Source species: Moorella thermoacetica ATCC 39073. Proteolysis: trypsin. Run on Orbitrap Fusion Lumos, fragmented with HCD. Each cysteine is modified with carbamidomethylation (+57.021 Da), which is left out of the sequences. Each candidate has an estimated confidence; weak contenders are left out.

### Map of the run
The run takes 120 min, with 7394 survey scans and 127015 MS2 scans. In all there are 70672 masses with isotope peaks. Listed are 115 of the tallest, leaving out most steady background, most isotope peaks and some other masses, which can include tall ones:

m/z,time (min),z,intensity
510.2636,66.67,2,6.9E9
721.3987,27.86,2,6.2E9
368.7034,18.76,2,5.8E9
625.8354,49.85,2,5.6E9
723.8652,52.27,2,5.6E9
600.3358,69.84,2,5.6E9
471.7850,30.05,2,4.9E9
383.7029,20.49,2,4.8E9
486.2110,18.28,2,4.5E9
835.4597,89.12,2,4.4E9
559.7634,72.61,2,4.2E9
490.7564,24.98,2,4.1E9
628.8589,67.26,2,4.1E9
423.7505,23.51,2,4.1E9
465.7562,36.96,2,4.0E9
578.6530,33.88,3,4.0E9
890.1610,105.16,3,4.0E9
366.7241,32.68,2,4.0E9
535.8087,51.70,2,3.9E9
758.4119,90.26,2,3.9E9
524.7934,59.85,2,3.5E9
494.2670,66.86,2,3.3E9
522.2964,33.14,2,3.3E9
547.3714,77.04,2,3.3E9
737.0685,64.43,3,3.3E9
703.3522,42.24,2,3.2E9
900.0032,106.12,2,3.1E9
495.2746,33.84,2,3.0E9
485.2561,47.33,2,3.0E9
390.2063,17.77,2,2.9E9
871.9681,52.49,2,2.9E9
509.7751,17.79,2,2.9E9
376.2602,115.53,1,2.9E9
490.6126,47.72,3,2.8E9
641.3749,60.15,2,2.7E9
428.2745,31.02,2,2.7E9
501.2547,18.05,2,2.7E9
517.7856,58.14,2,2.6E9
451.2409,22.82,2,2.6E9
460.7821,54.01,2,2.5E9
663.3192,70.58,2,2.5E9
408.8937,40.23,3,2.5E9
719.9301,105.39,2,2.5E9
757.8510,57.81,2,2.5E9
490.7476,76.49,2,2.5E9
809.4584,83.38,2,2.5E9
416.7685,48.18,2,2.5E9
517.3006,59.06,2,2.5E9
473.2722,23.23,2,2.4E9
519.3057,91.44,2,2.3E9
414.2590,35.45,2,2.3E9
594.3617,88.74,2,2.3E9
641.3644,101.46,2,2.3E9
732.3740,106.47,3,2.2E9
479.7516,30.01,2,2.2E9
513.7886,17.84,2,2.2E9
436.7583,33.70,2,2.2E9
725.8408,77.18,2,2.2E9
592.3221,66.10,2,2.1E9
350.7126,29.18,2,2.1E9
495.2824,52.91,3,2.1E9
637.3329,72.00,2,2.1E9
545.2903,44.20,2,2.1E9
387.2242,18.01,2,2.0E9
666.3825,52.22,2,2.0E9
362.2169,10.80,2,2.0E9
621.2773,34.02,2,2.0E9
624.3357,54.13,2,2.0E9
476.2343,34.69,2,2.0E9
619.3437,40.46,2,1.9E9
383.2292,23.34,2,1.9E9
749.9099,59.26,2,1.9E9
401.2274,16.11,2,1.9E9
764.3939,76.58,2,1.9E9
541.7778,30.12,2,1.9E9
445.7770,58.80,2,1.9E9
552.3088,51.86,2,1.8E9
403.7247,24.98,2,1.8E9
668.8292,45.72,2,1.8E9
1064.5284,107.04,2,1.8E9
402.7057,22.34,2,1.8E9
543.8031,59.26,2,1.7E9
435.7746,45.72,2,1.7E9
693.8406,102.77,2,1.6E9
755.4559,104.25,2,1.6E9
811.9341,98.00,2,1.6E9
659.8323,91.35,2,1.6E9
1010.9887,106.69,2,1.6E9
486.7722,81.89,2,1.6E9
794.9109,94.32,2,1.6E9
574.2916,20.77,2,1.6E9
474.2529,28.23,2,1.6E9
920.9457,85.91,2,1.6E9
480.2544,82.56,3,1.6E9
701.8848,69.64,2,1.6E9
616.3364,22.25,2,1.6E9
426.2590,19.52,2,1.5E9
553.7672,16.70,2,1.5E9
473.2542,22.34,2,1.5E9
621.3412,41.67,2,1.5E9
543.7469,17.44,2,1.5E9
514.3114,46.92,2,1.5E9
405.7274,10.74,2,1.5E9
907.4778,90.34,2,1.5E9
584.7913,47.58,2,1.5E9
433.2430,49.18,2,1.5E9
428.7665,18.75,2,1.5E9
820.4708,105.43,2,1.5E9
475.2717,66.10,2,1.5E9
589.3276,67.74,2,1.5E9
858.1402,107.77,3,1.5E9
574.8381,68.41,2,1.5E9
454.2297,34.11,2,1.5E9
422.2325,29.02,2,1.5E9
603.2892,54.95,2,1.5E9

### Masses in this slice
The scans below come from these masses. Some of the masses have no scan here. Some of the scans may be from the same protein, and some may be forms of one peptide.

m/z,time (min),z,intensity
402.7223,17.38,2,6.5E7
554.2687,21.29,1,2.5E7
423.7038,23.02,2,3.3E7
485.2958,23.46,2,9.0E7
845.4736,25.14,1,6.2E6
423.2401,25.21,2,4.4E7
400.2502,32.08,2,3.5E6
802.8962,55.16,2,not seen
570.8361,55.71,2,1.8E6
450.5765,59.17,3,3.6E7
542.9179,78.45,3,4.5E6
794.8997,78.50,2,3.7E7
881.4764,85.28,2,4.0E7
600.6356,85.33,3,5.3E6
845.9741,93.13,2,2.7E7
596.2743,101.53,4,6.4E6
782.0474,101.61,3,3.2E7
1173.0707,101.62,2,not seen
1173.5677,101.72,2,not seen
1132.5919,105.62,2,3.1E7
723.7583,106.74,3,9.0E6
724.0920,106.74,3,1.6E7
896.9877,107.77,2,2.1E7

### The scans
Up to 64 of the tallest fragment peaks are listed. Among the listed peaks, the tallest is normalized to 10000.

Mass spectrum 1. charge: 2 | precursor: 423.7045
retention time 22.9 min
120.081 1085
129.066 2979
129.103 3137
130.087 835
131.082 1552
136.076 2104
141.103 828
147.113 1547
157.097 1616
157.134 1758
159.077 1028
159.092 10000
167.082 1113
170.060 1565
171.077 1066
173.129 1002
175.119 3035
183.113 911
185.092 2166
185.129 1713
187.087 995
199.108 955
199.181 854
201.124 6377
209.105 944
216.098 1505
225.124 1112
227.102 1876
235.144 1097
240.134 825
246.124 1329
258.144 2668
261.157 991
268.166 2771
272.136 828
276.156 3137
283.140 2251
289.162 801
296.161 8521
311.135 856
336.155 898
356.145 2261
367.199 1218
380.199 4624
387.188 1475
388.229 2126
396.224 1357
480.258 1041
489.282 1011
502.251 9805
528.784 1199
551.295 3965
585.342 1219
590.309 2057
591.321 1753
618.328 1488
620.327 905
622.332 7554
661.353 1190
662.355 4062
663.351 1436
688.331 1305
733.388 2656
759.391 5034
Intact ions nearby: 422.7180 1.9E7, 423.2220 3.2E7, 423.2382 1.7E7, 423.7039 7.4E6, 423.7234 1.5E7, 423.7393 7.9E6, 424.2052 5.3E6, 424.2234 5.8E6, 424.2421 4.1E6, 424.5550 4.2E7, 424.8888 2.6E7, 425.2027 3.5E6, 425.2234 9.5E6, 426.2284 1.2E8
Annotation: 129.103 -> y1-H2O; 130.087 -> y1-NH3; 131.082 -> a2; 147.113 -> y1; 159.077 -> b2; 159.092 -> W immonium; 258.144 -> y2-H2O; 276.156 -> y2; 336.155 -> y5-NH3²⁺; 356.145 -> int. PEE; 387.188 -> y3-H2O; 502.251 -> y4; 688.331 -> y5
Top candidate: ASWPEEK
Match probability: 0.95
From: Precorrin-4 C11-methyltransferase (Moth_1092, Q2RJI3)
Likely also present: TNPSIHAYVNR (3+), giving 175.119 -> y1; 216.098 -> b2; 289.162 -> y2; 388.229 -> y3; 551.295 -> y4; 622.332 -> y5; 759.391 -> y6

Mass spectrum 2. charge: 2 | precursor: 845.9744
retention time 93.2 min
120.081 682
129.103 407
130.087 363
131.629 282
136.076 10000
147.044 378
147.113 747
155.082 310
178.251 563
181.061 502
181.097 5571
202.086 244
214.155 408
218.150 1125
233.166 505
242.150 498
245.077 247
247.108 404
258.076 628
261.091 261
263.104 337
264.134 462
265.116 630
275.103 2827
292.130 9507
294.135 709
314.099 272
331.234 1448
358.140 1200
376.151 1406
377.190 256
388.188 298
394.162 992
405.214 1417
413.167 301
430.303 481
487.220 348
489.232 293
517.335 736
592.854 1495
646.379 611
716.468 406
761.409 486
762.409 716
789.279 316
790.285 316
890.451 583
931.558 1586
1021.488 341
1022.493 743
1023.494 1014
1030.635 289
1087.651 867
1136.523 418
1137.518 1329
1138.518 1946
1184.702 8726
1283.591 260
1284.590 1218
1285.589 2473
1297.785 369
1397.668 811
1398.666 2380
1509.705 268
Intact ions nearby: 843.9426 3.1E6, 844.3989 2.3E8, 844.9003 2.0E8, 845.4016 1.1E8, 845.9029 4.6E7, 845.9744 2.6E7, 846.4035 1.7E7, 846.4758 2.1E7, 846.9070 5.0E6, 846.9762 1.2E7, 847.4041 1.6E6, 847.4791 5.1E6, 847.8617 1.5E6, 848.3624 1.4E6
Annotation: 136.076 -> Y immonium; 265.116 -> a2; 275.103 -> b2-H2O; 376.151 -> b3-H2O; 394.162 -> b3; 489.232 -> b4-H2O; 592.854 -> y11²⁺; 716.468 -> y6; 931.558 -> y8; 1030.635 -> y9; 1087.651 -> y10; 1184.702 -> y11; 1297.785 -> y12
Top candidate: EYTLPGVSQTLILTR
Match probability: 0.90
From: Precorrin-4 C11-methyltransferase (Moth_1092, Q2RJI3)
Likely also present: YQLFDMEDESVLAK (2+), giving 147.113 -> y1; 218.150 -> y2; 292.130 -> b2; 331.234 -> y3; 405.214 -> b3; 430.303 -> y4; 517.335 -> y5; 646.379 -> y6; 761.409 -> y7; 890.451 -> y8; 1021.488 -> y9; 1136.523 -> y10; 1283.591 -> y11

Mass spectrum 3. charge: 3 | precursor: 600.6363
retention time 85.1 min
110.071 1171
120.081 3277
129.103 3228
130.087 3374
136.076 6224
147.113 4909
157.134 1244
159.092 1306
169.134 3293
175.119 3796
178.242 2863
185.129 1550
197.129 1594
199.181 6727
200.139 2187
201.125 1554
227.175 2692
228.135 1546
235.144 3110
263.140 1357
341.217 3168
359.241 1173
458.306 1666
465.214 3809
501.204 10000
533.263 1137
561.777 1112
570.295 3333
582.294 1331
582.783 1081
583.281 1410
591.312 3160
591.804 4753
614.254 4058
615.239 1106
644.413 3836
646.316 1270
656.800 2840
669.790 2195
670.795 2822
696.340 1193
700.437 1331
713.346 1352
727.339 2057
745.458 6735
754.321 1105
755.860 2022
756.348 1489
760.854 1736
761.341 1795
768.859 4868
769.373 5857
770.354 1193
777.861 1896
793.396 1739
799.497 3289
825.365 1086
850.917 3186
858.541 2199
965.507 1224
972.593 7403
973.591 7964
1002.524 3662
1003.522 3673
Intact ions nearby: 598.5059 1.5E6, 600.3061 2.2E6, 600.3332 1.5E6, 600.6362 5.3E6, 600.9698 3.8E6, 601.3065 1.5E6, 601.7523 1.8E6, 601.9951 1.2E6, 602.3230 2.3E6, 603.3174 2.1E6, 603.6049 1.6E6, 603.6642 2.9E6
Annotation: 120.081 -> F immonium; 129.103 -> y1-H2O; 130.087 -> y1-NH3; 136.076 -> Y immonium; 147.113 -> y1; 228.135 -> int. VGA; 235.144 -> a2; 263.140 -> b2; 582.294 -> y11²⁺; 646.316 -> y13²⁺; 799.497 -> y7; 850.917 -> y16²⁺
Top candidate: VYFVGAGPGDPELITVK with a calcium ion in place of two protons (+37.947 Da); the site is not settled
Match probability: 0.40
From: Precorrin-4 C11-methyltransferase (Moth_1092, Q2RJI3), if the peptide is right

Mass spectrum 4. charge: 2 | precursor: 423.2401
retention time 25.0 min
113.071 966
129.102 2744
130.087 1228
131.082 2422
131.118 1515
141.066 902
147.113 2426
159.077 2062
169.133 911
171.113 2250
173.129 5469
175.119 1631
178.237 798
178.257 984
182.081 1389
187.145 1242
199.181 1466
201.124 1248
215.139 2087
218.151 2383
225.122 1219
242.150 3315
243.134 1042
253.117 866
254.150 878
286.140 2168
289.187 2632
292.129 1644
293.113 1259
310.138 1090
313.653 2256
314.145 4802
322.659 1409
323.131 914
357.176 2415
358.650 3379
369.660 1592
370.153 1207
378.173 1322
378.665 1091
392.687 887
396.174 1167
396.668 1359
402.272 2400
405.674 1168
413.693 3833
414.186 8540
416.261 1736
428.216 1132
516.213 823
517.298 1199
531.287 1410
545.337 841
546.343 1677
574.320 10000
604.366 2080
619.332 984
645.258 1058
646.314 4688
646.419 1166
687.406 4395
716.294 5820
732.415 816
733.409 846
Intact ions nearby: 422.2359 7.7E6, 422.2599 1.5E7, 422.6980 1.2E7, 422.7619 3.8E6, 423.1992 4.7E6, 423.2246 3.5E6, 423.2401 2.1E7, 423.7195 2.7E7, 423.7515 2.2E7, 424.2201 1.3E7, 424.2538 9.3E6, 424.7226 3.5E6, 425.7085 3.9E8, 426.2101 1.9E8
Annotation: 129.102 -> y1-H2O; 130.087 -> y1-NH3; 131.082 -> a2; 141.066 -> b2-H2O; 147.113 -> y1; 159.077 -> b2; 201.124 -> y2-NH3; 218.151 -> y2; 254.150 -> b3-H2O; 286.140 -> int. LGD; 289.187 -> y3; 357.176 -> int. GDIA; 402.272 -> y4; 517.298 -> y5; 574.320 -> y6; 687.406 -> y7
Top candidate: GTLGDIAAK
Match probability: 0.99
From: Precorrin-4 C11-methyltransferase (Moth_1092, Q2RJI3)

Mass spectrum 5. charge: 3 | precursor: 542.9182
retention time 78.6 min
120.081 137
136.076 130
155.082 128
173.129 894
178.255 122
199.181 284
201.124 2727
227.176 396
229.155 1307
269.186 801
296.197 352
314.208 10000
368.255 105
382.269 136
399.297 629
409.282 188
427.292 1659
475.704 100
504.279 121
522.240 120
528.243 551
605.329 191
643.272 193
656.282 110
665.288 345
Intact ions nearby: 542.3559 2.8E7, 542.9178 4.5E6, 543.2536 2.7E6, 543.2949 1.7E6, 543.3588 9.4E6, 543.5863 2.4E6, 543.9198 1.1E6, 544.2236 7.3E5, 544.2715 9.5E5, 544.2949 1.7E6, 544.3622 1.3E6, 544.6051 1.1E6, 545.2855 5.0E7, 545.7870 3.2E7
Annotation: 504.279 -> y4; 605.329 -> y5; 656.282 -> y11-H2O²⁺; 665.288 -> y11²⁺
Top candidate: TPVPEMESLTELSR with a calcium ion in place of two protons (+37.947 Da) (unlocalised)
Match probability: 0.40
From: Precorrin-4 C11-methyltransferase (Moth_1092, Q2RJI3), if the peptide is right

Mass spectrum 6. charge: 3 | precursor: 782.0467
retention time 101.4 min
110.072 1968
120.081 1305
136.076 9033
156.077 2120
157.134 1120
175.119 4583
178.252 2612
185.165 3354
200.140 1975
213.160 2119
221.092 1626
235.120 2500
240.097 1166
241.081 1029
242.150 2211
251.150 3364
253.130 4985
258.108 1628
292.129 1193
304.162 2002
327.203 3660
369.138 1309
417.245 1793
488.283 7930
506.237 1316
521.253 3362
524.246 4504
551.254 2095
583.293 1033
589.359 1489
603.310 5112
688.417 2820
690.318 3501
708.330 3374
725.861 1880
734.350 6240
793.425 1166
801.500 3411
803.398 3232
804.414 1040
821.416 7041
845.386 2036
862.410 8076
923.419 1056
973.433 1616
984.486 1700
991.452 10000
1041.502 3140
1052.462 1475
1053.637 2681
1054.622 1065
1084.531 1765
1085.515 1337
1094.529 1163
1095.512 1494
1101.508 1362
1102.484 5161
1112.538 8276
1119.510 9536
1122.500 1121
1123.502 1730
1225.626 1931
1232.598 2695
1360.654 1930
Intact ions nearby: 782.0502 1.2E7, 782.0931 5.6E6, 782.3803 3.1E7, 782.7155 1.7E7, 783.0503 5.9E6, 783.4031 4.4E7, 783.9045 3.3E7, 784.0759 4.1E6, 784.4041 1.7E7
Annotation: 110.072 -> H immonium; 136.076 -> Y immonium; 175.119 -> y1; 221.092 -> int. YG; 240.097 -> int. QE-H2O; 242.150 -> int. IQ; 251.150 -> b2; 258.108 -> int. QE; 292.129 -> int. YGA; 304.162 -> y2; 417.245 -> y3; 488.283 -> y4; 506.237 -> b5-H2O; 521.253 -> b10²⁺; 524.246 -> b5; 551.254 -> y9-H2O²⁺; 603.310 -> y5; 690.318 -> b7-H2O; 708.330 -> b7; 734.350 -> y6; 793.425 -> a8; 803.398 -> b8-H2O; 821.416 -> b8; 845.386 -> y7-NH3; 862.410 -> y7; 973.433 -> y8-H2O; 984.486 -> b9; 991.452 -> y8; 1041.502 -> b10; 1085.515 -> b20²⁺; 1094.529 -> b11-H2O; 1101.508 -> y9-H2O; 1102.484 -> y9-NH3; 1112.538 -> b11; 1119.510 -> y9; 1225.626 -> b12; 1232.598 -> y10; 1360.654 -> y12
Top candidate: LHTGDPSLYGAIQEQMDALER
Match probability: 0.99
From: Precorrin-4 C11-methyltransferase (Moth_1092, Q2RJI3)

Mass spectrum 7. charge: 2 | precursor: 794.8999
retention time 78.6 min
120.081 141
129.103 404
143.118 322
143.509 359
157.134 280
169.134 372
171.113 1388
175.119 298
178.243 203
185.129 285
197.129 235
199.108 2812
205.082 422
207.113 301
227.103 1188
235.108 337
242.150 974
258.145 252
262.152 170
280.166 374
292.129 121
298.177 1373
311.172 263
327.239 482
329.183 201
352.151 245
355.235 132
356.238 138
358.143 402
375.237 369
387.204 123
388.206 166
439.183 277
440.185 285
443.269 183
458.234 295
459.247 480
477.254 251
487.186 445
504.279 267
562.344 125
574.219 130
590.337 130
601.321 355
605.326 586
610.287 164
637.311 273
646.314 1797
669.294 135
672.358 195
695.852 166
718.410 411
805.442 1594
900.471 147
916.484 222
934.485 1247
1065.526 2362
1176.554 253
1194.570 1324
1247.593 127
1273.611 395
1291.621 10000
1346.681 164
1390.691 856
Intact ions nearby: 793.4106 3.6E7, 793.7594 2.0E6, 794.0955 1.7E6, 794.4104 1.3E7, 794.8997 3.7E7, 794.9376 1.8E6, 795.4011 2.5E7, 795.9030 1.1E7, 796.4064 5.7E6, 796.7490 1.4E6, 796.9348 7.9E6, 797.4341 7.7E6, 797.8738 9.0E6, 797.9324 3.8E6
Annotation: 169.134 -> int. PV-CO; 171.113 -> a2; 175.119 -> y1; 197.129 -> int. PV; 199.108 -> b2; 227.103 -> int. PE; 262.152 -> y2; 280.166 -> b3-H2O; 298.177 -> b3; 358.143 -> int. PEM; 375.237 -> y3; 487.186 -> int. PEME; 504.279 -> y4; 574.219 -> int. PEMES; 605.326 -> y5; 646.314 -> y11²⁺; 695.852 -> y12²⁺; 718.410 -> y6; 805.442 -> y7; 934.485 -> y8; 1065.526 -> y9; 1176.554 -> y10-H2O; 1194.570 -> y10; 1273.611 -> y11-H2O; 1291.621 -> y11; 1390.691 -> y12
Top candidate: TPVPEMESLTELSR
Match probability: 0.99
From: Precorrin-4 C11-methyltransferase (Moth_1092, Q2RJI3)

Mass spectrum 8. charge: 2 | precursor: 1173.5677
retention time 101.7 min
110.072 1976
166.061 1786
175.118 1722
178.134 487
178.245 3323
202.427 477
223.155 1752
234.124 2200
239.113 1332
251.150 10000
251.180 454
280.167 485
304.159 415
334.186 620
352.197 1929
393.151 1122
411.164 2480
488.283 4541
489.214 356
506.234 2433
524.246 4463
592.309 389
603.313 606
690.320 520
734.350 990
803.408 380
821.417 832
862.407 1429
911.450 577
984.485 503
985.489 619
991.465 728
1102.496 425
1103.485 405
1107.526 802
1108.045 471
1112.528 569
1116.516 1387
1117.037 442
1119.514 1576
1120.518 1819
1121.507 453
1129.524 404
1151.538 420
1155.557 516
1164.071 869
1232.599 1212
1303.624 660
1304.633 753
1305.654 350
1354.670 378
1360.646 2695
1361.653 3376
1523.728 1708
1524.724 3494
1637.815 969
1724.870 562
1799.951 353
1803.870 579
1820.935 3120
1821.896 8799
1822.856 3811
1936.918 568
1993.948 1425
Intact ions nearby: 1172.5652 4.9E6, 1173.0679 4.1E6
Annotation: 110.072 -> H immonium; 175.118 -> y1; 223.155 -> a2; 239.113 -> int. HT; 251.150 -> b2; 304.159 -> y2; 334.186 -> b3-H2O; 352.197 -> b3; 411.164 -> int. HTGD; 488.283 -> y4; 506.234 -> b5-H2O; 524.246 -> b5; 603.313 -> y5; 690.320 -> b7-H2O; 734.350 -> y6; 803.408 -> b8-H2O; 821.417 -> b8; 862.407 -> y7; 984.485 -> b9; 985.489 -> b9+i; 991.465 -> y8; 1102.496 -> y9-NH3; 1107.526 -> y20-NH3²⁺; 1112.528 -> b11; 1119.514 -> y9; 1120.518 -> y9+i; 1164.071 -> prec-NH3²⁺; 1232.599 -> y10; 1303.624 -> y11; 1304.633 -> y11+i; 1360.646 -> y12; 1361.653 -> y12+i; 1523.728 -> y13; 1524.724 -> y13+i; 1803.870 -> y16-NH3
Top candidate: LHTGDPSLYGAIQEQMDALER via the M+2 peak
Match probability: 0.95
From: Precorrin-4 C11-methyltransferase (Moth_1092, Q2RJI3)

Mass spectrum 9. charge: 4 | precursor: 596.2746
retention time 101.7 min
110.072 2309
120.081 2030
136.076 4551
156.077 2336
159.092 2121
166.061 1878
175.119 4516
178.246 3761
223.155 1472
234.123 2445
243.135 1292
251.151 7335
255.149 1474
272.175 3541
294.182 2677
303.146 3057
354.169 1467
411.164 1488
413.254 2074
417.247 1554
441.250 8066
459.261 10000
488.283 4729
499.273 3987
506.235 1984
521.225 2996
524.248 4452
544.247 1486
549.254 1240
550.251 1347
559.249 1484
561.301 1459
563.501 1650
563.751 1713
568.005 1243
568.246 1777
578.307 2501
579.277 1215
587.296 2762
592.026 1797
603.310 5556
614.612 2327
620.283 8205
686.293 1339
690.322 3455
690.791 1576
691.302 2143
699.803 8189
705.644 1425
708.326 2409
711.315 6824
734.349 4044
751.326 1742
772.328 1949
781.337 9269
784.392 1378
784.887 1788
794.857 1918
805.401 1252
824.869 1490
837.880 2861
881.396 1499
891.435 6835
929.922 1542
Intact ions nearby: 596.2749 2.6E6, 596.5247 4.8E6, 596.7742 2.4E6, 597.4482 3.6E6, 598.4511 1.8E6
Relative to scan 6, this peptide measures about 37.95 Da heavier. Shared peaks include scan 6's b2, b5, b7, y1, y3, y4, y5 and y6.
Annotation: 110.072 -> H immonium; 136.076 -> Y immonium; 175.119 -> y1; 223.155 -> a2; 243.135 -> int. LE; 251.151 -> b2; 411.164 -> int. HTGD; 417.247 -> y3; 488.283 -> y4; 506.235 -> b5-H2O; 524.248 -> b5; 568.005 -> y20⁴⁺; 603.310 -> y5; 690.322 -> b7-H2O; 699.803 -> y12²⁺; 708.326 -> b7; 734.349 -> y6; 772.328 -> y13-H2O²⁺; 781.337 -> y13²⁺; 824.869 -> b15²⁺; 837.880 -> y14²⁺; 881.396 -> y15²⁺; 929.922 -> y16²⁺
Top candidate: LHTGDPSLYGAIQEQMDALER with a calcium ion in place of two protons (+37.947 Da) (unlocalised)
Match probability: 0.90
From: Precorrin-4 C11-methyltransferase (Moth_1092, Q2RJI3)

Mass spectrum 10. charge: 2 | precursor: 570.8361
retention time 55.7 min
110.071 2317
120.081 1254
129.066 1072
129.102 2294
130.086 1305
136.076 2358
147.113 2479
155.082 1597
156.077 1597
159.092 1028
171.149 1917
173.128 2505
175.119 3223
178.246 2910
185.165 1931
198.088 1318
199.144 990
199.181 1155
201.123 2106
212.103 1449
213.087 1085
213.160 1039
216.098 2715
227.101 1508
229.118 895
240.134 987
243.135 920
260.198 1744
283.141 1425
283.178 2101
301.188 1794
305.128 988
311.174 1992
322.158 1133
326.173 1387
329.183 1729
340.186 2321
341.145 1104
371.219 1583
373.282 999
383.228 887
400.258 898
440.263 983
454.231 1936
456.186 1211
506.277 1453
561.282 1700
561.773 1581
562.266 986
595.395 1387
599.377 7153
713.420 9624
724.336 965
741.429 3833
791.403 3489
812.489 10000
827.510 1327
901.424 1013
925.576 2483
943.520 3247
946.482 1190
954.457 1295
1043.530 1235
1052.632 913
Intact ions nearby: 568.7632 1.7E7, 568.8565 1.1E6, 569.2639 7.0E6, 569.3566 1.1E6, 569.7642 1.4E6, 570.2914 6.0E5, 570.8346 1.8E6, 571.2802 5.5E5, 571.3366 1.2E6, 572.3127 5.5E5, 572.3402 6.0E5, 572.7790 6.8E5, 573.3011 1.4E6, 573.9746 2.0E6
Annotation: 129.066 -> b2; 129.102 -> y1-H2O; 130.086 -> y1-NH3; 147.113 -> y1; 198.088 -> b3-H2O; 216.098 -> b3; 260.198 -> y2; 301.188 -> a4; 311.174 -> b4-H2O; 329.183 -> b4; 340.186 -> int. PEI; 341.145 -> int. NPE; 373.282 -> y3; 454.231 -> int. NPEI; 599.377 -> y5; 713.420 -> y6; 812.489 -> y7; 925.576 -> y8
Top candidate: AGSLVNPEILK
Match probability: 0.99
From: Precorrin-4 C11-methyltransferase (Moth_1092, Q2RJI3)

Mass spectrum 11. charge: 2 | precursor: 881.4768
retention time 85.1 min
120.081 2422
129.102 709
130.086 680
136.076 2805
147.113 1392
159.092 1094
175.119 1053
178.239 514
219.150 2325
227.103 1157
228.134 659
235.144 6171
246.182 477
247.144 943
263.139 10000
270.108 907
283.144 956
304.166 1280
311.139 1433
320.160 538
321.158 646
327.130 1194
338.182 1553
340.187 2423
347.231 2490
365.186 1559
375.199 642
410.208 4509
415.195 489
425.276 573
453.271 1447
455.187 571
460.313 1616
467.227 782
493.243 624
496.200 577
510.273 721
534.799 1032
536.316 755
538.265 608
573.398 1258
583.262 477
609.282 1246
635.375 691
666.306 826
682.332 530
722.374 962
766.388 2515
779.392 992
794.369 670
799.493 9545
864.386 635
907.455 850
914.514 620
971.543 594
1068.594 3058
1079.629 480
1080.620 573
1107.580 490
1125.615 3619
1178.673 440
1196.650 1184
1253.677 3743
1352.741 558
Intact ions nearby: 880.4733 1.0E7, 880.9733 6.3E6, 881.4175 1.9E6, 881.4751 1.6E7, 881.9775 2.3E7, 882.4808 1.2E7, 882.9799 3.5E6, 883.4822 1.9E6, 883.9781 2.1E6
Annotation: 120.081 -> F immonium; 129.102 -> y1-H2O; 130.086 -> y1-NH3; 136.076 -> Y immonium; 147.113 -> y1; 219.150 -> int. FV-CO; 227.103 -> int. PE; 228.134 -> int. VGA; 235.144 -> a2; 246.182 -> y2; 247.144 -> int. FV; 263.139 -> b2; 270.108 -> int. PGD; 283.144 -> int. YF-CO; 304.166 -> int. FVG; 311.139 -> int. YF; 327.130 -> int. GPGD; 340.187 -> int. PEL; 347.231 -> y3; 410.208 -> b3; 453.271 -> int. PELI; 460.313 -> y4; 467.227 -> int. YFVG; 534.799 -> y10²⁺; 573.398 -> y5; 799.493 -> y7; 914.514 -> y8; 971.543 -> y9; 1068.594 -> y10; 1125.615 -> y11; 1196.650 -> y12; 1253.677 -> y13; 1352.741 -> y14
Top candidate: VYFVGAGPGDPELITVK
Match probability: 0.99
From: Precorrin-4 C11-methyltransferase (Moth_1092, Q2RJI3)

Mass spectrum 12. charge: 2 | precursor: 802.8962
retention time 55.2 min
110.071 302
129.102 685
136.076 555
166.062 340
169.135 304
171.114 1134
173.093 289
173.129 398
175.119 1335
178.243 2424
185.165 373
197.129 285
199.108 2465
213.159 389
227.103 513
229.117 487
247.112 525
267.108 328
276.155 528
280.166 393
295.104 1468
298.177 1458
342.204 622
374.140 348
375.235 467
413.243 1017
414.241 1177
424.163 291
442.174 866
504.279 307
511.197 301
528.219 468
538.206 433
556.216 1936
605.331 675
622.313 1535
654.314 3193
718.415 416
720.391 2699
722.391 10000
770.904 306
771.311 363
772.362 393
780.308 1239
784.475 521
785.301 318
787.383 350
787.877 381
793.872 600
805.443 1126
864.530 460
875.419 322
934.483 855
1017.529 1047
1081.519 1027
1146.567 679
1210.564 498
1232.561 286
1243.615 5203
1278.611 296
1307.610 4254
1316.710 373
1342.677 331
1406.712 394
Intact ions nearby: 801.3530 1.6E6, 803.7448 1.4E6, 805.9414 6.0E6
Compared with scan 7, this peptide measures about 15.99 Da heavier. Recurring here: scan 7's b3, y1, y3, y4, y5, y6, y7 and y8. Shifted by that mass, divided by the ion's charge: that scan's y9 to 1081.519, y10 to 1210.564, y11 to 1307.610, y11²⁺ to 654.314.
Annotation: 171.114 -> a2; 175.119 -> y1; 199.108 -> b2; 280.166 -> b3-H2O; 298.177 -> b3; 374.140 -> int. PEM[Oxidation]; 375.235 -> y3; 504.279 -> y4; 605.331 -> y5; 622.313 -> y11-CH4SO²⁺; 654.314 -> y11²⁺; 718.415 -> y6; 805.443 -> y7; 934.483 -> y8; 1017.529 -> y9-CH4SO; 1081.519 -> y9; 1146.567 -> y10-CH4SO; 1210.564 -> y10; 1243.615 -> y11-CH4SO; 1307.610 -> y11
Top candidate: TPVPEM[Oxidation]ESLTELSR
Match probability: 0.99
From: Precorrin-4 C11-methyltransferase (Moth_1092, Q2RJI3)

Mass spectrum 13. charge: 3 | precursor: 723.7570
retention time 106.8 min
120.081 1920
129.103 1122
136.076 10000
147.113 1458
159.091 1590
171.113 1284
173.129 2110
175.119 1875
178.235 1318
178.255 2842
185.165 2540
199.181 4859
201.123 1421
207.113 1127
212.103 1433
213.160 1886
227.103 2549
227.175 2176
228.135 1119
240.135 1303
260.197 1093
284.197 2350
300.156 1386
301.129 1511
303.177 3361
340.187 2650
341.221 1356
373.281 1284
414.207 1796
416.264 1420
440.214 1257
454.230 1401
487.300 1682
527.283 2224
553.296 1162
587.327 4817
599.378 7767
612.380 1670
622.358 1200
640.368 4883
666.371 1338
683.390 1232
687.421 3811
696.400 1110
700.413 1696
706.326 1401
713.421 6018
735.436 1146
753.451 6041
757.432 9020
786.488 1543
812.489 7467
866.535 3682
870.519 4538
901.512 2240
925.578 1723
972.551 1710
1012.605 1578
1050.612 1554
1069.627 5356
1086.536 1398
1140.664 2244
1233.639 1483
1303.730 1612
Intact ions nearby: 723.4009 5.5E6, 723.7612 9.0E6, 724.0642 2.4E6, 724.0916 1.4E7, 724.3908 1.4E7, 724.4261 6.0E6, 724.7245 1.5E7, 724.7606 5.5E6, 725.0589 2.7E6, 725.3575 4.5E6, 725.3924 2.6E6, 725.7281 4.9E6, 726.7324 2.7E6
Against scan 10, this peptide measures about 1028.59 Da heavier. Shared peaks include scan 10's y1, y2, y3, y5, y6, y7 and y8.
Annotation: 129.103 -> y1-H2O; 136.076 -> Y immonium; 147.113 -> y1; 171.113 -> int. LG; 173.129 -> int. SL-CO; 185.165 -> int. VI-CO; 199.181 -> a2; 201.123 -> int. SL; 212.103 -> int. NP; 213.160 -> int. VI; 227.103 -> int. PE; 227.175 -> b2; 228.135 -> int. AGV; 260.197 -> y2; 284.197 -> b3; 300.156 -> int. LGE; 340.187 -> int. PEI; 341.221 -> int. AGVI; 373.281 -> y3; 440.214 -> int. VNPE; 454.230 -> int. NPEI; 599.378 -> y5; 622.358 -> b7-H2O; 640.368 -> b7; 696.400 -> y6-NH3; 713.421 -> y6; 735.436 -> b8-H2O; 753.451 -> b8; 812.489 -> y7; 866.535 -> b9; 925.578 -> y8; 1012.605 -> y9; 1069.627 -> y10; 1140.664 -> y11; 1303.730 -> y12
Top candidate: LLGEAGVIIYAGSLVNPEILK
Match probability: 0.99
From: Precorrin-4 C11-methyltransferase (Moth_1092, Q2RJI3)

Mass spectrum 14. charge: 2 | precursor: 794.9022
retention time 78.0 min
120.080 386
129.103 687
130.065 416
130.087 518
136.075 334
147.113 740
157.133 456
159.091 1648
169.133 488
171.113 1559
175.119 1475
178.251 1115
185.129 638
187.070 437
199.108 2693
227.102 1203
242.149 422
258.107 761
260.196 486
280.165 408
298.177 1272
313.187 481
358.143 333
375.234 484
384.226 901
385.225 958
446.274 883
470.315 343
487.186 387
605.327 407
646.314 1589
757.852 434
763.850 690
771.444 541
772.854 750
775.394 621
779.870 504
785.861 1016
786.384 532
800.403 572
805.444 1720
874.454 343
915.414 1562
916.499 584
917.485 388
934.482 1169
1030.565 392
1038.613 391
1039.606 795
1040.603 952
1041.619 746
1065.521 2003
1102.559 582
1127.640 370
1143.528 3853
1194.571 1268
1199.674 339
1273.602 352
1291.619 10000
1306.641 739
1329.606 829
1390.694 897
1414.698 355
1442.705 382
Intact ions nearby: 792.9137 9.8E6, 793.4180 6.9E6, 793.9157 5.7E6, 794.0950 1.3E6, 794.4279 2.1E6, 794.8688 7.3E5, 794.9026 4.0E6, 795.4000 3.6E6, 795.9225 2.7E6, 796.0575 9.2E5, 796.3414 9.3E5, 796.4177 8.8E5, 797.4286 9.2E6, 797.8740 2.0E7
Same precursor as scan 7. Recurring here: scan 7's y5, y7, y8, y9, y10, y11, y11²⁺ and y12.
Annotation: 171.113 -> a2; 175.119 -> y1; 199.108 -> b2; 227.102 -> int. PE; 280.165 -> b3-H2O; 298.177 -> b3; 358.143 -> int. PEM; 375.234 -> y3; 487.186 -> int. PEME; 605.327 -> y5; 646.314 -> y11²⁺; 786.384 -> prec-NH3²⁺; 805.444 -> y7; 934.482 -> y8; 1065.521 -> y9; 1194.571 -> y10; 1273.602 -> y11-H2O; 1291.619 -> y11; 1390.694 -> y12
Top candidate: TPVPEMESLTELSR
Match probability: 0.99
From: Precorrin-4 C11-methyltransferase (Moth_1092, Q2RJI3)

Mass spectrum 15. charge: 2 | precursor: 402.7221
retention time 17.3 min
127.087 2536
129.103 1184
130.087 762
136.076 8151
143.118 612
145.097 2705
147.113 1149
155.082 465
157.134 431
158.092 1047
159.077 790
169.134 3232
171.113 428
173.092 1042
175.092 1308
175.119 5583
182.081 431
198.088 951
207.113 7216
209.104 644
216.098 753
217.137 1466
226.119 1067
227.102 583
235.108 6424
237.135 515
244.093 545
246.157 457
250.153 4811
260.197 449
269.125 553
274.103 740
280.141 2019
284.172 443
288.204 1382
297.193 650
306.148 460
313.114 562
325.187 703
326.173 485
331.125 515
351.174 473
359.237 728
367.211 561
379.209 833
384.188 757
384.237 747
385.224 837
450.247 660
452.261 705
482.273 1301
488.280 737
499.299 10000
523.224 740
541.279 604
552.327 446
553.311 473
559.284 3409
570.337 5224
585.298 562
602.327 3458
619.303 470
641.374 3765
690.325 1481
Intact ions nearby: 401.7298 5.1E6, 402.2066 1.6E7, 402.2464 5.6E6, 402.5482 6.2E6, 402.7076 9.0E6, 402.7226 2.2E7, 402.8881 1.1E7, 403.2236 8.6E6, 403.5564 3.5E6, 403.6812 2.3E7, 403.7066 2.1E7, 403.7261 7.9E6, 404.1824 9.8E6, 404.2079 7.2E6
Annotation: 127.087 -> int. PG-CO; 136.076 -> Y immonium; 143.118 -> int. AV-CO; 155.082 -> int. PG; 158.092 -> y1-NH3; 171.113 -> int. AV; 175.119 -> y1; 207.113 -> a2; 226.119 -> int. APG; 235.108 -> b2; 250.153 -> y5²⁺; 306.148 -> b3; 325.187 -> int. PGAV; 384.237 -> y4-H2O; 385.224 -> y4-NH3; 482.273 -> y5-NH3; 499.299 -> y5; 553.311 -> y6-NH3; 570.337 -> y6; 641.374 -> y7
Top candidate: YAAPGAVR
Match probability: 0.95
From: Precorrin-4 C11-methyltransferase (Moth_1092, Q2RJI3)

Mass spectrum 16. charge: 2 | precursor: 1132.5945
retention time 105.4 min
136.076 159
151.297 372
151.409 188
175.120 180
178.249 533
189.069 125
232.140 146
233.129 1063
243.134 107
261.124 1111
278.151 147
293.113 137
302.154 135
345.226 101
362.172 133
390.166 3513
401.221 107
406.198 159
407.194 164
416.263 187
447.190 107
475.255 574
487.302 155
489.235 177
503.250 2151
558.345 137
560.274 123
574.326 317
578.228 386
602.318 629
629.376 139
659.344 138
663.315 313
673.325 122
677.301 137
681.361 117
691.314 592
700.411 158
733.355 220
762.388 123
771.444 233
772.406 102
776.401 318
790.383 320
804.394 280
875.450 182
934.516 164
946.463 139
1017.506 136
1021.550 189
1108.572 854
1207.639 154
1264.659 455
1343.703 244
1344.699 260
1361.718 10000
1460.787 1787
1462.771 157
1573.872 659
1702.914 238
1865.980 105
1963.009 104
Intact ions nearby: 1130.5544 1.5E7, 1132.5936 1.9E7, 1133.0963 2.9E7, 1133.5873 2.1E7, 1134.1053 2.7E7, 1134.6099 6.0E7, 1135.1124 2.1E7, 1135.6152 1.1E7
Annotation: 136.076 -> Y immonium; 175.120 -> y1; 189.069 -> b2; 232.140 -> y2; 233.129 -> int. PY-CO; 243.134 -> int. EI; 261.124 -> int. PY; 293.113 -> int. YE; 302.154 -> b3; 345.226 -> y3; 390.166 -> int. PYE; 406.198 -> int. YEI; 416.263 -> y4; 487.302 -> y5; 503.250 -> int. IPYE; 558.345 -> y6; 602.318 -> int. PYEIV; 629.376 -> y7; 663.315 -> a6; 681.361 -> y15²⁺; 691.314 -> b6; 700.411 -> y8; 771.444 -> y9; 776.401 -> a7; 804.394 -> b7; 934.516 -> y10; 1021.550 -> y11; 1108.572 -> y12; 1207.639 -> y13; 1264.659 -> y14; 1343.703 -> y15-H2O; 1344.699 -> y15-NH3; 1361.718 -> y15; 1460.787 -> y16; 1573.872 -> y17; 1702.914 -> y18; 1865.980 -> y19; 1963.009 -> y20
Top candidate: MGIPYEIVPGVSSYAAAAAAIGR
Match probability: 0.99
From: Precorrin-4 C11-methyltransferase (Moth_1092, Q2RJI3)

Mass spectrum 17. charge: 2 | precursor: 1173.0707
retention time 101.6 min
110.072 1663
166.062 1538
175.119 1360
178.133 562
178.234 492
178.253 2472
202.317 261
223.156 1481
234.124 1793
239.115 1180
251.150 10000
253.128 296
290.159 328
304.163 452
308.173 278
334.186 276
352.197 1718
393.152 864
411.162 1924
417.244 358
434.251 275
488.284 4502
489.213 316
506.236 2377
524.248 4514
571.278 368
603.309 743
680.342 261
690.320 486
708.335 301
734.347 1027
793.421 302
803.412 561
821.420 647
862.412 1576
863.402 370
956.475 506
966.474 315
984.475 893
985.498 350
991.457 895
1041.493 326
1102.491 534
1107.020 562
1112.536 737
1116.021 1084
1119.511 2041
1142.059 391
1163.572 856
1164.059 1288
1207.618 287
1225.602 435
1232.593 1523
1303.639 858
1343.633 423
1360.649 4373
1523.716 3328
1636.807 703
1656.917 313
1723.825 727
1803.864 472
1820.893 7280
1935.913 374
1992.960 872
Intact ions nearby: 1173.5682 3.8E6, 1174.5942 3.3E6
Annotation: 110.072 -> H immonium; 175.119 -> y1; 223.156 -> a2; 239.115 -> int. HT; 251.150 -> b2; 304.163 -> y2; 334.186 -> b3-H2O; 352.197 -> b3; 411.162 -> int. HTGD; 417.244 -> y3; 488.284 -> y4; 506.236 -> b5-H2O; 524.248 -> b5; 603.309 -> y5; 680.342 -> a7; 690.320 -> b7-H2O; 708.335 -> b7; 734.347 -> y6; 793.421 -> a8; 803.412 -> b8-H2O; 821.420 -> b8; 862.412 -> y7; 966.474 -> b9-H2O; 984.475 -> b9; 991.457 -> y8; 1041.493 -> b10; 1102.491 -> y9-NH3; 1107.020 -> y20-H2O²⁺; 1112.536 -> b11; 1116.021 -> y20²⁺; 1119.511 -> y9; 1163.572 -> prec-H2O²⁺; 1164.059 -> prec-NH3²⁺; 1207.618 -> b12-H2O; 1225.602 -> b12; 1232.593 -> y10; 1303.639 -> y11; 1343.633 -> y12-NH3; 1360.649 -> y12; 1523.716 -> y13; 1636.807 -> y14; 1723.825 -> y15; 1803.864 -> y16-NH3; 1820.893 -> y16; 1935.913 -> y17; 1992.960 -> y18
Top candidate: LHTGDPSLYGAIQEQMDALER via the M+1 peak
Match probability: 0.99
From: Precorrin-4 C11-methyltransferase (Moth_1092, Q2RJI3)

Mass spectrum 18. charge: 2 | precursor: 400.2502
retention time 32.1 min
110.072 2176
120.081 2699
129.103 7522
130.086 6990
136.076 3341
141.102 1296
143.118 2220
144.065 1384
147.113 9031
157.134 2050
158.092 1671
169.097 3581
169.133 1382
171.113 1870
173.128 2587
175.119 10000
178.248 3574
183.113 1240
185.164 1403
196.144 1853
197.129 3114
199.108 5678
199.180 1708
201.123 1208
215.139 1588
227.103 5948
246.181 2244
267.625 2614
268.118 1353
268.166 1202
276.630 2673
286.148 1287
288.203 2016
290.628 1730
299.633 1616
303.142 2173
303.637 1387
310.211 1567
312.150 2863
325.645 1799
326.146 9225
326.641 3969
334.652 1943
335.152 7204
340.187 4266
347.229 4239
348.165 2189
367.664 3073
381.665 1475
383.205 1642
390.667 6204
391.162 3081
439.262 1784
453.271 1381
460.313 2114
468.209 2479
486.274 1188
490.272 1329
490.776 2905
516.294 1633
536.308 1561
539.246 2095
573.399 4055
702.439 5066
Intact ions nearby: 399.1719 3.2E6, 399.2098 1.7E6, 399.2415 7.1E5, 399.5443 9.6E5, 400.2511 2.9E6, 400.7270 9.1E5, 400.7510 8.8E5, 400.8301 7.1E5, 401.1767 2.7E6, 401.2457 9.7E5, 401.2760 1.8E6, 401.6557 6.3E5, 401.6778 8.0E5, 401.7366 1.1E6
Compared with scan 11, this peptide measures about 962.45 Da lighter. The peaks in common include that scan's y1, y2, y3, y4 and y5.
Annotation: 129.103 -> y1-H2O; 130.086 -> y1-NH3; 147.113 -> y1; 199.108 -> a2; 227.103 -> b2; 246.181 -> y2; 340.187 -> b3; 347.229 -> y3; 453.271 -> b4; 460.313 -> y4; 536.308 -> b5-H2O; 573.399 -> y5; 702.439 -> y6
Top candidate: PELITVK
Match probability: 0.99
From: Precorrin-4 C11-methyltransferase (Moth_1092, Q2RJI3)

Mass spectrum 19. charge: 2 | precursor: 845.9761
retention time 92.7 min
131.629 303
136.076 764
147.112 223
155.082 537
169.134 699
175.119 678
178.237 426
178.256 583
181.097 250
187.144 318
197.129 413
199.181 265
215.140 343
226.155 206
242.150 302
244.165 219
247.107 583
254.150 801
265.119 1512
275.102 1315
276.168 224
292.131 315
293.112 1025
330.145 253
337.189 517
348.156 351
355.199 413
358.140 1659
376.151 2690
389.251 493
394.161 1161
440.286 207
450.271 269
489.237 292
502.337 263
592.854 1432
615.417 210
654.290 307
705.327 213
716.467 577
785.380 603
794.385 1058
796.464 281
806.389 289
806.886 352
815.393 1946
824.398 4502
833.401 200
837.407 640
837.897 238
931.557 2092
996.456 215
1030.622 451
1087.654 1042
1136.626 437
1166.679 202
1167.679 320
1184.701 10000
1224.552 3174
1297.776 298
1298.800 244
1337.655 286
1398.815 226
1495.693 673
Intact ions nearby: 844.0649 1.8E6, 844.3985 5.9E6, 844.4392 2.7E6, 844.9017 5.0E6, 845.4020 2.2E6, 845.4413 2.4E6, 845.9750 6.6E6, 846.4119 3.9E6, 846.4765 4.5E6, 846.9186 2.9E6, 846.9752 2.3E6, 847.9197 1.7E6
The same precursor as scan 2. The peaks in common include scan 2's b3, y6, y8, y9, y10, y11, y11²⁺ and y12.
Annotation: 136.076 -> Y immonium; 155.082 -> int. PG; 175.119 -> y1; 187.144 -> int. TL-CO; 197.129 -> int. TL-H2O; 215.140 -> int. TL; 254.150 -> int. PGV; 265.119 -> a2; 275.102 -> b2-H2O; 276.168 -> y2; 293.112 -> b2; 376.151 -> b3-H2O; 389.251 -> y3; 394.161 -> b3; 489.237 -> b4-H2O; 502.337 -> y4; 592.854 -> y11²⁺; 615.417 -> y5; 716.467 -> y6; 931.557 -> y8; 1030.622 -> y9; 1087.654 -> y10; 1166.679 -> y11-H2O; 1167.679 -> y11-NH3; 1184.701 -> y11; 1297.776 -> y12; 1398.815 -> y13
Top candidate: EYTLPGVSQTLILTR
Match probability: 0.99
From: Precorrin-4 C11-methyltransferase (Moth_1092, Q2RJI3)

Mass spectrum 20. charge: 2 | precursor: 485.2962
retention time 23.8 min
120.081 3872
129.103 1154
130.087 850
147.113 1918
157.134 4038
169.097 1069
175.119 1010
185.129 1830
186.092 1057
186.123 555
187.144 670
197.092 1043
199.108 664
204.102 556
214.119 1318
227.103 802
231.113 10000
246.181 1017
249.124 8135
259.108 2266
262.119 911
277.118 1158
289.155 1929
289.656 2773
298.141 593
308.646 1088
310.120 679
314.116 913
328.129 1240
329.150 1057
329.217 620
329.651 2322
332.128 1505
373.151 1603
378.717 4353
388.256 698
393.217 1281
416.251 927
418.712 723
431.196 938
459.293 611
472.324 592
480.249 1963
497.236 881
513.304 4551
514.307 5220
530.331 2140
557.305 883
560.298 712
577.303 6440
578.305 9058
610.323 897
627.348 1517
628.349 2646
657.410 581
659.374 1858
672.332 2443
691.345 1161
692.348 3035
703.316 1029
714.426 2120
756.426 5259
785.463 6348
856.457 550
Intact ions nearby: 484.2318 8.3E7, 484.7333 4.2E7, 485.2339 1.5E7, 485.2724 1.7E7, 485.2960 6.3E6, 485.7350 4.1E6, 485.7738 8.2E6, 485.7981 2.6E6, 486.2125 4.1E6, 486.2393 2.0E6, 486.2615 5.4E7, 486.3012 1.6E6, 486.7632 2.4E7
Annotation: 157.134 -> a2; 175.119 -> y1; 185.129 -> b2; 472.324 -> y4; 657.410 -> y6; 714.426 -> y7; 785.463 -> y8
Top candidate: AIAGGQVVVR
Match probability: 0.90
From: Precorrin-4 C11-methyltransferase (Moth_1092, Q2RJI3)
Likely also present: EFNPSM[Oxidation]VK (2+), giving 147.113 -> y1; 246.181 -> y2; 277.118 -> b2; 393.217 -> y3; 480.249 -> y4; 577.303 -> y5; 691.345 -> y6

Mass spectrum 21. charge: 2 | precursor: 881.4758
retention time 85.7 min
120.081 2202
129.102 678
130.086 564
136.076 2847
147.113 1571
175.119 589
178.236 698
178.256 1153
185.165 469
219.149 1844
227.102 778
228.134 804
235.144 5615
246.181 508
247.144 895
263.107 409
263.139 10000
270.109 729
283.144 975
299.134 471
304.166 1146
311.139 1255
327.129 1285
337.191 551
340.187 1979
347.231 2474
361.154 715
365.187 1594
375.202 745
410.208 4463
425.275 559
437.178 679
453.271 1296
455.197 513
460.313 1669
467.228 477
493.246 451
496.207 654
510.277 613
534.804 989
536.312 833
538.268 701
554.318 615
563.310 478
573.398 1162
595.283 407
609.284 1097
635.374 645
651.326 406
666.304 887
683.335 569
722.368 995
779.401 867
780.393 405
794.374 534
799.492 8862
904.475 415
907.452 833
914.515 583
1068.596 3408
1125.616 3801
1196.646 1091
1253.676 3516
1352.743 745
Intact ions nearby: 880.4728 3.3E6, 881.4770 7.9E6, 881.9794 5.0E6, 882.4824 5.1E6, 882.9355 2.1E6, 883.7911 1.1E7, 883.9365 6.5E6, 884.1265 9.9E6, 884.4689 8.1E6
Same precursor as scan 11. Shared peaks include that scan's y7, y8, y10, y10²⁺, y11, y12, y13 and y14.
Annotation: 120.081 -> F immonium; 129.102 -> y1-H2O; 130.086 -> y1-NH3; 136.076 -> Y immonium; 147.113 -> y1; 219.149 -> int. FV-CO; 227.102 -> int. PE; 228.134 -> int. VGA; 235.144 -> a2; 246.181 -> y2; 247.144 -> int. FV; 263.139 -> b2; 270.109 -> int. PGD; 283.144 -> int. YF-CO; 304.166 -> int. FVG; 311.139 -> int. YF; 327.129 -> int. GPGD; 340.187 -> int. PEL; 347.231 -> y3; 375.202 -> int. FVGA; 410.208 -> b3; 453.271 -> int. PELI; 460.313 -> y4; 467.228 -> int. YFVG; 496.207 -> int. PGDPE; 534.804 -> y10²⁺; 554.318 -> int. PELIT; 563.310 -> y11²⁺; 573.398 -> y5; 609.284 -> int. PGDPEL; 799.492 -> y7; 914.515 -> y8; 1068.596 -> y10; 1125.616 -> y11; 1196.646 -> y12; 1253.676 -> y13; 1352.743 -> y14
Top candidate: VYFVGAGPGDPELITVK
Match probability: 0.99
From: Precorrin-4 C11-methyltransferase (Moth_1092, Q2RJI3)

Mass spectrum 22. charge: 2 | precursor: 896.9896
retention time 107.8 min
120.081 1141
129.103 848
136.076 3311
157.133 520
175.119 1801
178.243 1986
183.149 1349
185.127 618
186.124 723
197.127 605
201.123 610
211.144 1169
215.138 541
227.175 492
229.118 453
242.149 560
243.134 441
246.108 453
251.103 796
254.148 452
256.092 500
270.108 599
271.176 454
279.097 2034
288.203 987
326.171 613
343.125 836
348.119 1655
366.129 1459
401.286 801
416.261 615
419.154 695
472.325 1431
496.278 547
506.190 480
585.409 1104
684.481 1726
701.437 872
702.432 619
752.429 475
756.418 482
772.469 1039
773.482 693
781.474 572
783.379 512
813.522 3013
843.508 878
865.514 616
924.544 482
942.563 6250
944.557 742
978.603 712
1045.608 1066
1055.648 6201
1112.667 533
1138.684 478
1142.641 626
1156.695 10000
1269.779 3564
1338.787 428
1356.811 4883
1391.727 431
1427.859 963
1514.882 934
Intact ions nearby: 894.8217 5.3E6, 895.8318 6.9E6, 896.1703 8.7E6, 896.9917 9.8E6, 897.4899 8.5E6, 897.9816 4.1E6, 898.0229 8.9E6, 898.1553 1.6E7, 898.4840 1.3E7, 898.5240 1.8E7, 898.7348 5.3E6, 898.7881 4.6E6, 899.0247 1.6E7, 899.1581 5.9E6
Annotation: 136.076 -> Y immonium; 175.119 -> y1; 197.127 -> int. LT-H2O; 201.123 -> int. SL; 215.138 -> int. LT; 227.175 -> int. II; 229.118 -> int. EV; 243.134 -> int. LE; 246.108 -> int. SAS; 251.103 -> a2; 271.176 -> y2-NH3; 279.097 -> b2; 288.203 -> y2; 348.119 -> b3-H2O; 366.129 -> b3; 401.286 -> y3; 419.154 -> b4-H2O; 472.325 -> y4; 506.190 -> b5-H2O; 585.409 -> y5; 684.481 -> y6; 813.522 -> y7; 942.563 -> y8; 1055.648 -> y9; 1138.684 -> y10-H2O; 1156.695 -> y10; 1269.779 -> y11; 1356.811 -> y12; 1427.859 -> y13; 1514.882 -> y14
Top candidate: YDSASLTLEEVLAIIR
Match probability: 0.99
From: Precorrin-4 C11-methyltransferase (Moth_1092, Q2RJI3)
Likely also present: LAGKPGDLLLFVADTETTAATALGALR (3+), giving 185.127 -> b2; 242.149 -> b3; 416.261 -> y4; 752.429 -> b8; 772.469 -> y8; 843.508 -> y9; 865.514 -> b9; 944.557 -> y10; 978.603 -> b10; 1045.608 -> y11

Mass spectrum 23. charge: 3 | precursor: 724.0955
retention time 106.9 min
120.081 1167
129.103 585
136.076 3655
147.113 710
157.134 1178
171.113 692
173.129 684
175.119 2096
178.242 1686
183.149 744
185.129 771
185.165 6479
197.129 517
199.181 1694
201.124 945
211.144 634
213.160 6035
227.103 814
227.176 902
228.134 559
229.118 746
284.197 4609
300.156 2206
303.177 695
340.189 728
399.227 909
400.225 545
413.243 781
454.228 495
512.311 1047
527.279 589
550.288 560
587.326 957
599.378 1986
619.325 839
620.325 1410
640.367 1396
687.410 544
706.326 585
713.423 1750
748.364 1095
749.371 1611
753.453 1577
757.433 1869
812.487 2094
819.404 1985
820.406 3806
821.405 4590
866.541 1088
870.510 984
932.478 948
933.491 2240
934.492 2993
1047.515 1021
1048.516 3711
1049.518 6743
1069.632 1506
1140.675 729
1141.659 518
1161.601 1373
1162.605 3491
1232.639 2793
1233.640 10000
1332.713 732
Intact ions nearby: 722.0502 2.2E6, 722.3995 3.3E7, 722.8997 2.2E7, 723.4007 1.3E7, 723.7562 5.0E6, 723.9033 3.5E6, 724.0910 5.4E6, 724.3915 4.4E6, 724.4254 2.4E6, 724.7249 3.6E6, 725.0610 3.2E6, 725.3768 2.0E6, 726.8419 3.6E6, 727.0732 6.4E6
Annotation: 129.103 -> y1-H2O; 136.076 -> Y immonium; 147.113 -> y1; 199.181 -> a2; 227.176 -> b2; 228.134 -> int. AGV; 284.197 -> b3; 300.156 -> int. LGE; 340.189 -> int. PEI; 413.243 -> b4; 454.228 -> int. NPEI; 599.378 -> y5; 640.367 -> b7; 713.423 -> y6; 753.453 -> b8; 812.487 -> y7; 866.541 -> b9; 870.510 -> y17-NH3²⁺; 1069.632 -> y10; 1140.675 -> y11
Top candidate: LLGEAGVIIYAGSLVNPEILK via the M+1 peak
Match probability: 0.90
From: Precorrin-4 C11-methyltransferase (Moth_1092, Q2RJI3)

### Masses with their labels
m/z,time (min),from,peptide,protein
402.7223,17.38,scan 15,YAAPGAVR,Precorrin-4 C11-methyltransferase (Q2RJI3)
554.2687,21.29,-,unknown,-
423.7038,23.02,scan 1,ASWPEEK,Precorrin-4 C11-methyltransferase (Q2RJI3)
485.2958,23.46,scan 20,AIAGGQVVVR,Precorrin-4 C11-methyltransferase (Q2RJI3)
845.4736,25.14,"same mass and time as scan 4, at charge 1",GTLGDIAAK,Precorrin-4 C11-methyltransferase (Q2RJI3)
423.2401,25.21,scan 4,GTLGDIAAK,Precorrin-4 C11-methyltransferase (Q2RJI3)
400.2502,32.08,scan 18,PELITVK,Precorrin-4 C11-methyltransferase (Q2RJI3)
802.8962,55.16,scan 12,TPVPEM[Oxidation]ESLTELSR,Precorrin-4 C11-methyltransferase (Q2RJI3)
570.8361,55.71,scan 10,AGSLVNPEILK,Precorrin-4 C11-methyltransferase (Q2RJI3)
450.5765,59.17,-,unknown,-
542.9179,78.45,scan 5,"TPVPEMESLTELSR plus a calcium ion in place of two protons (+37.947 Da), site not determined (only a guess)","Precorrin-4 C11-methyltransferase (Q2RJI3), if the peptide is right"
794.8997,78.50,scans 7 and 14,TPVPEMESLTELSR,Precorrin-4 C11-methyltransferase (Q2RJI3)
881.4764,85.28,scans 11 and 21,VYFVGAGPGDPELITVK,Precorrin-4 C11-methyltransferase (Q2RJI3)
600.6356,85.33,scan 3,VYFVGAGPGDPELITVK with a calcium ion in place of two protons (+37.947 Da) (unlocalised) (only a guess),"Precorrin-4 C11-methyltransferase (Q2RJI3), if the peptide is right"
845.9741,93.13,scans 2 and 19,EYTLPGVSQTLILTR,Precorrin-4 C11-methyltransferase (Q2RJI3)
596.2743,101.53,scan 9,LHTGDPSLYGAIQEQMDALER with a calcium ion in place of two protons (+37.947 Da); the site is not settled,Precorrin-4 C11-methyltransferase (Q2RJI3)
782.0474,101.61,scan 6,LHTGDPSLYGAIQEQMDALER,Precorrin-4 C11-methyltransferase (Q2RJI3)
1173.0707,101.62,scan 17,LHTGDPSLYGAIQEQMDALER via the M+1 peak,Precorrin-4 C11-methyltransferase (Q2RJI3)
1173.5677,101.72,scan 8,LHTGDPSLYGAIQEQMDALER via the M+2 peak,Precorrin-4 C11-methyltransferase (Q2RJI3)
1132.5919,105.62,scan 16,MGIPYEIVPGVSSYAAAAAAIGR,Precorrin-4 C11-methyltransferase (Q2RJI3)
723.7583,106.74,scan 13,LLGEAGVIIYAGSLVNPEILK,Precorrin-4 C11-methyltransferase (Q2RJI3)
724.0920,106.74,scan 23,LLGEAGVIIYAGSLVNPEILK via the M+1 peak,Precorrin-4 C11-methyltransferase (Q2RJI3)
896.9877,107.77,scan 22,YDSASLTLEEVLAIIR,Precorrin-4 C11-methyltransferase (Q2RJI3)

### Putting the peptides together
- Scans 1, 2, 4, 6, 7, 8, 9, 10, 11, 12, 13, 14, 15, 16, 17, 18, 19, 20, 21, 22 and 23: 13 peptides of Precorrin-4 C11-methyltransferase (Moth_1092, Q2RJI3). These scans cover residues 3-19, 23-67, 69-137, 142-155, 192-198 and 202-210 of its 254 residues. Scans 3 and 5 may belong here too.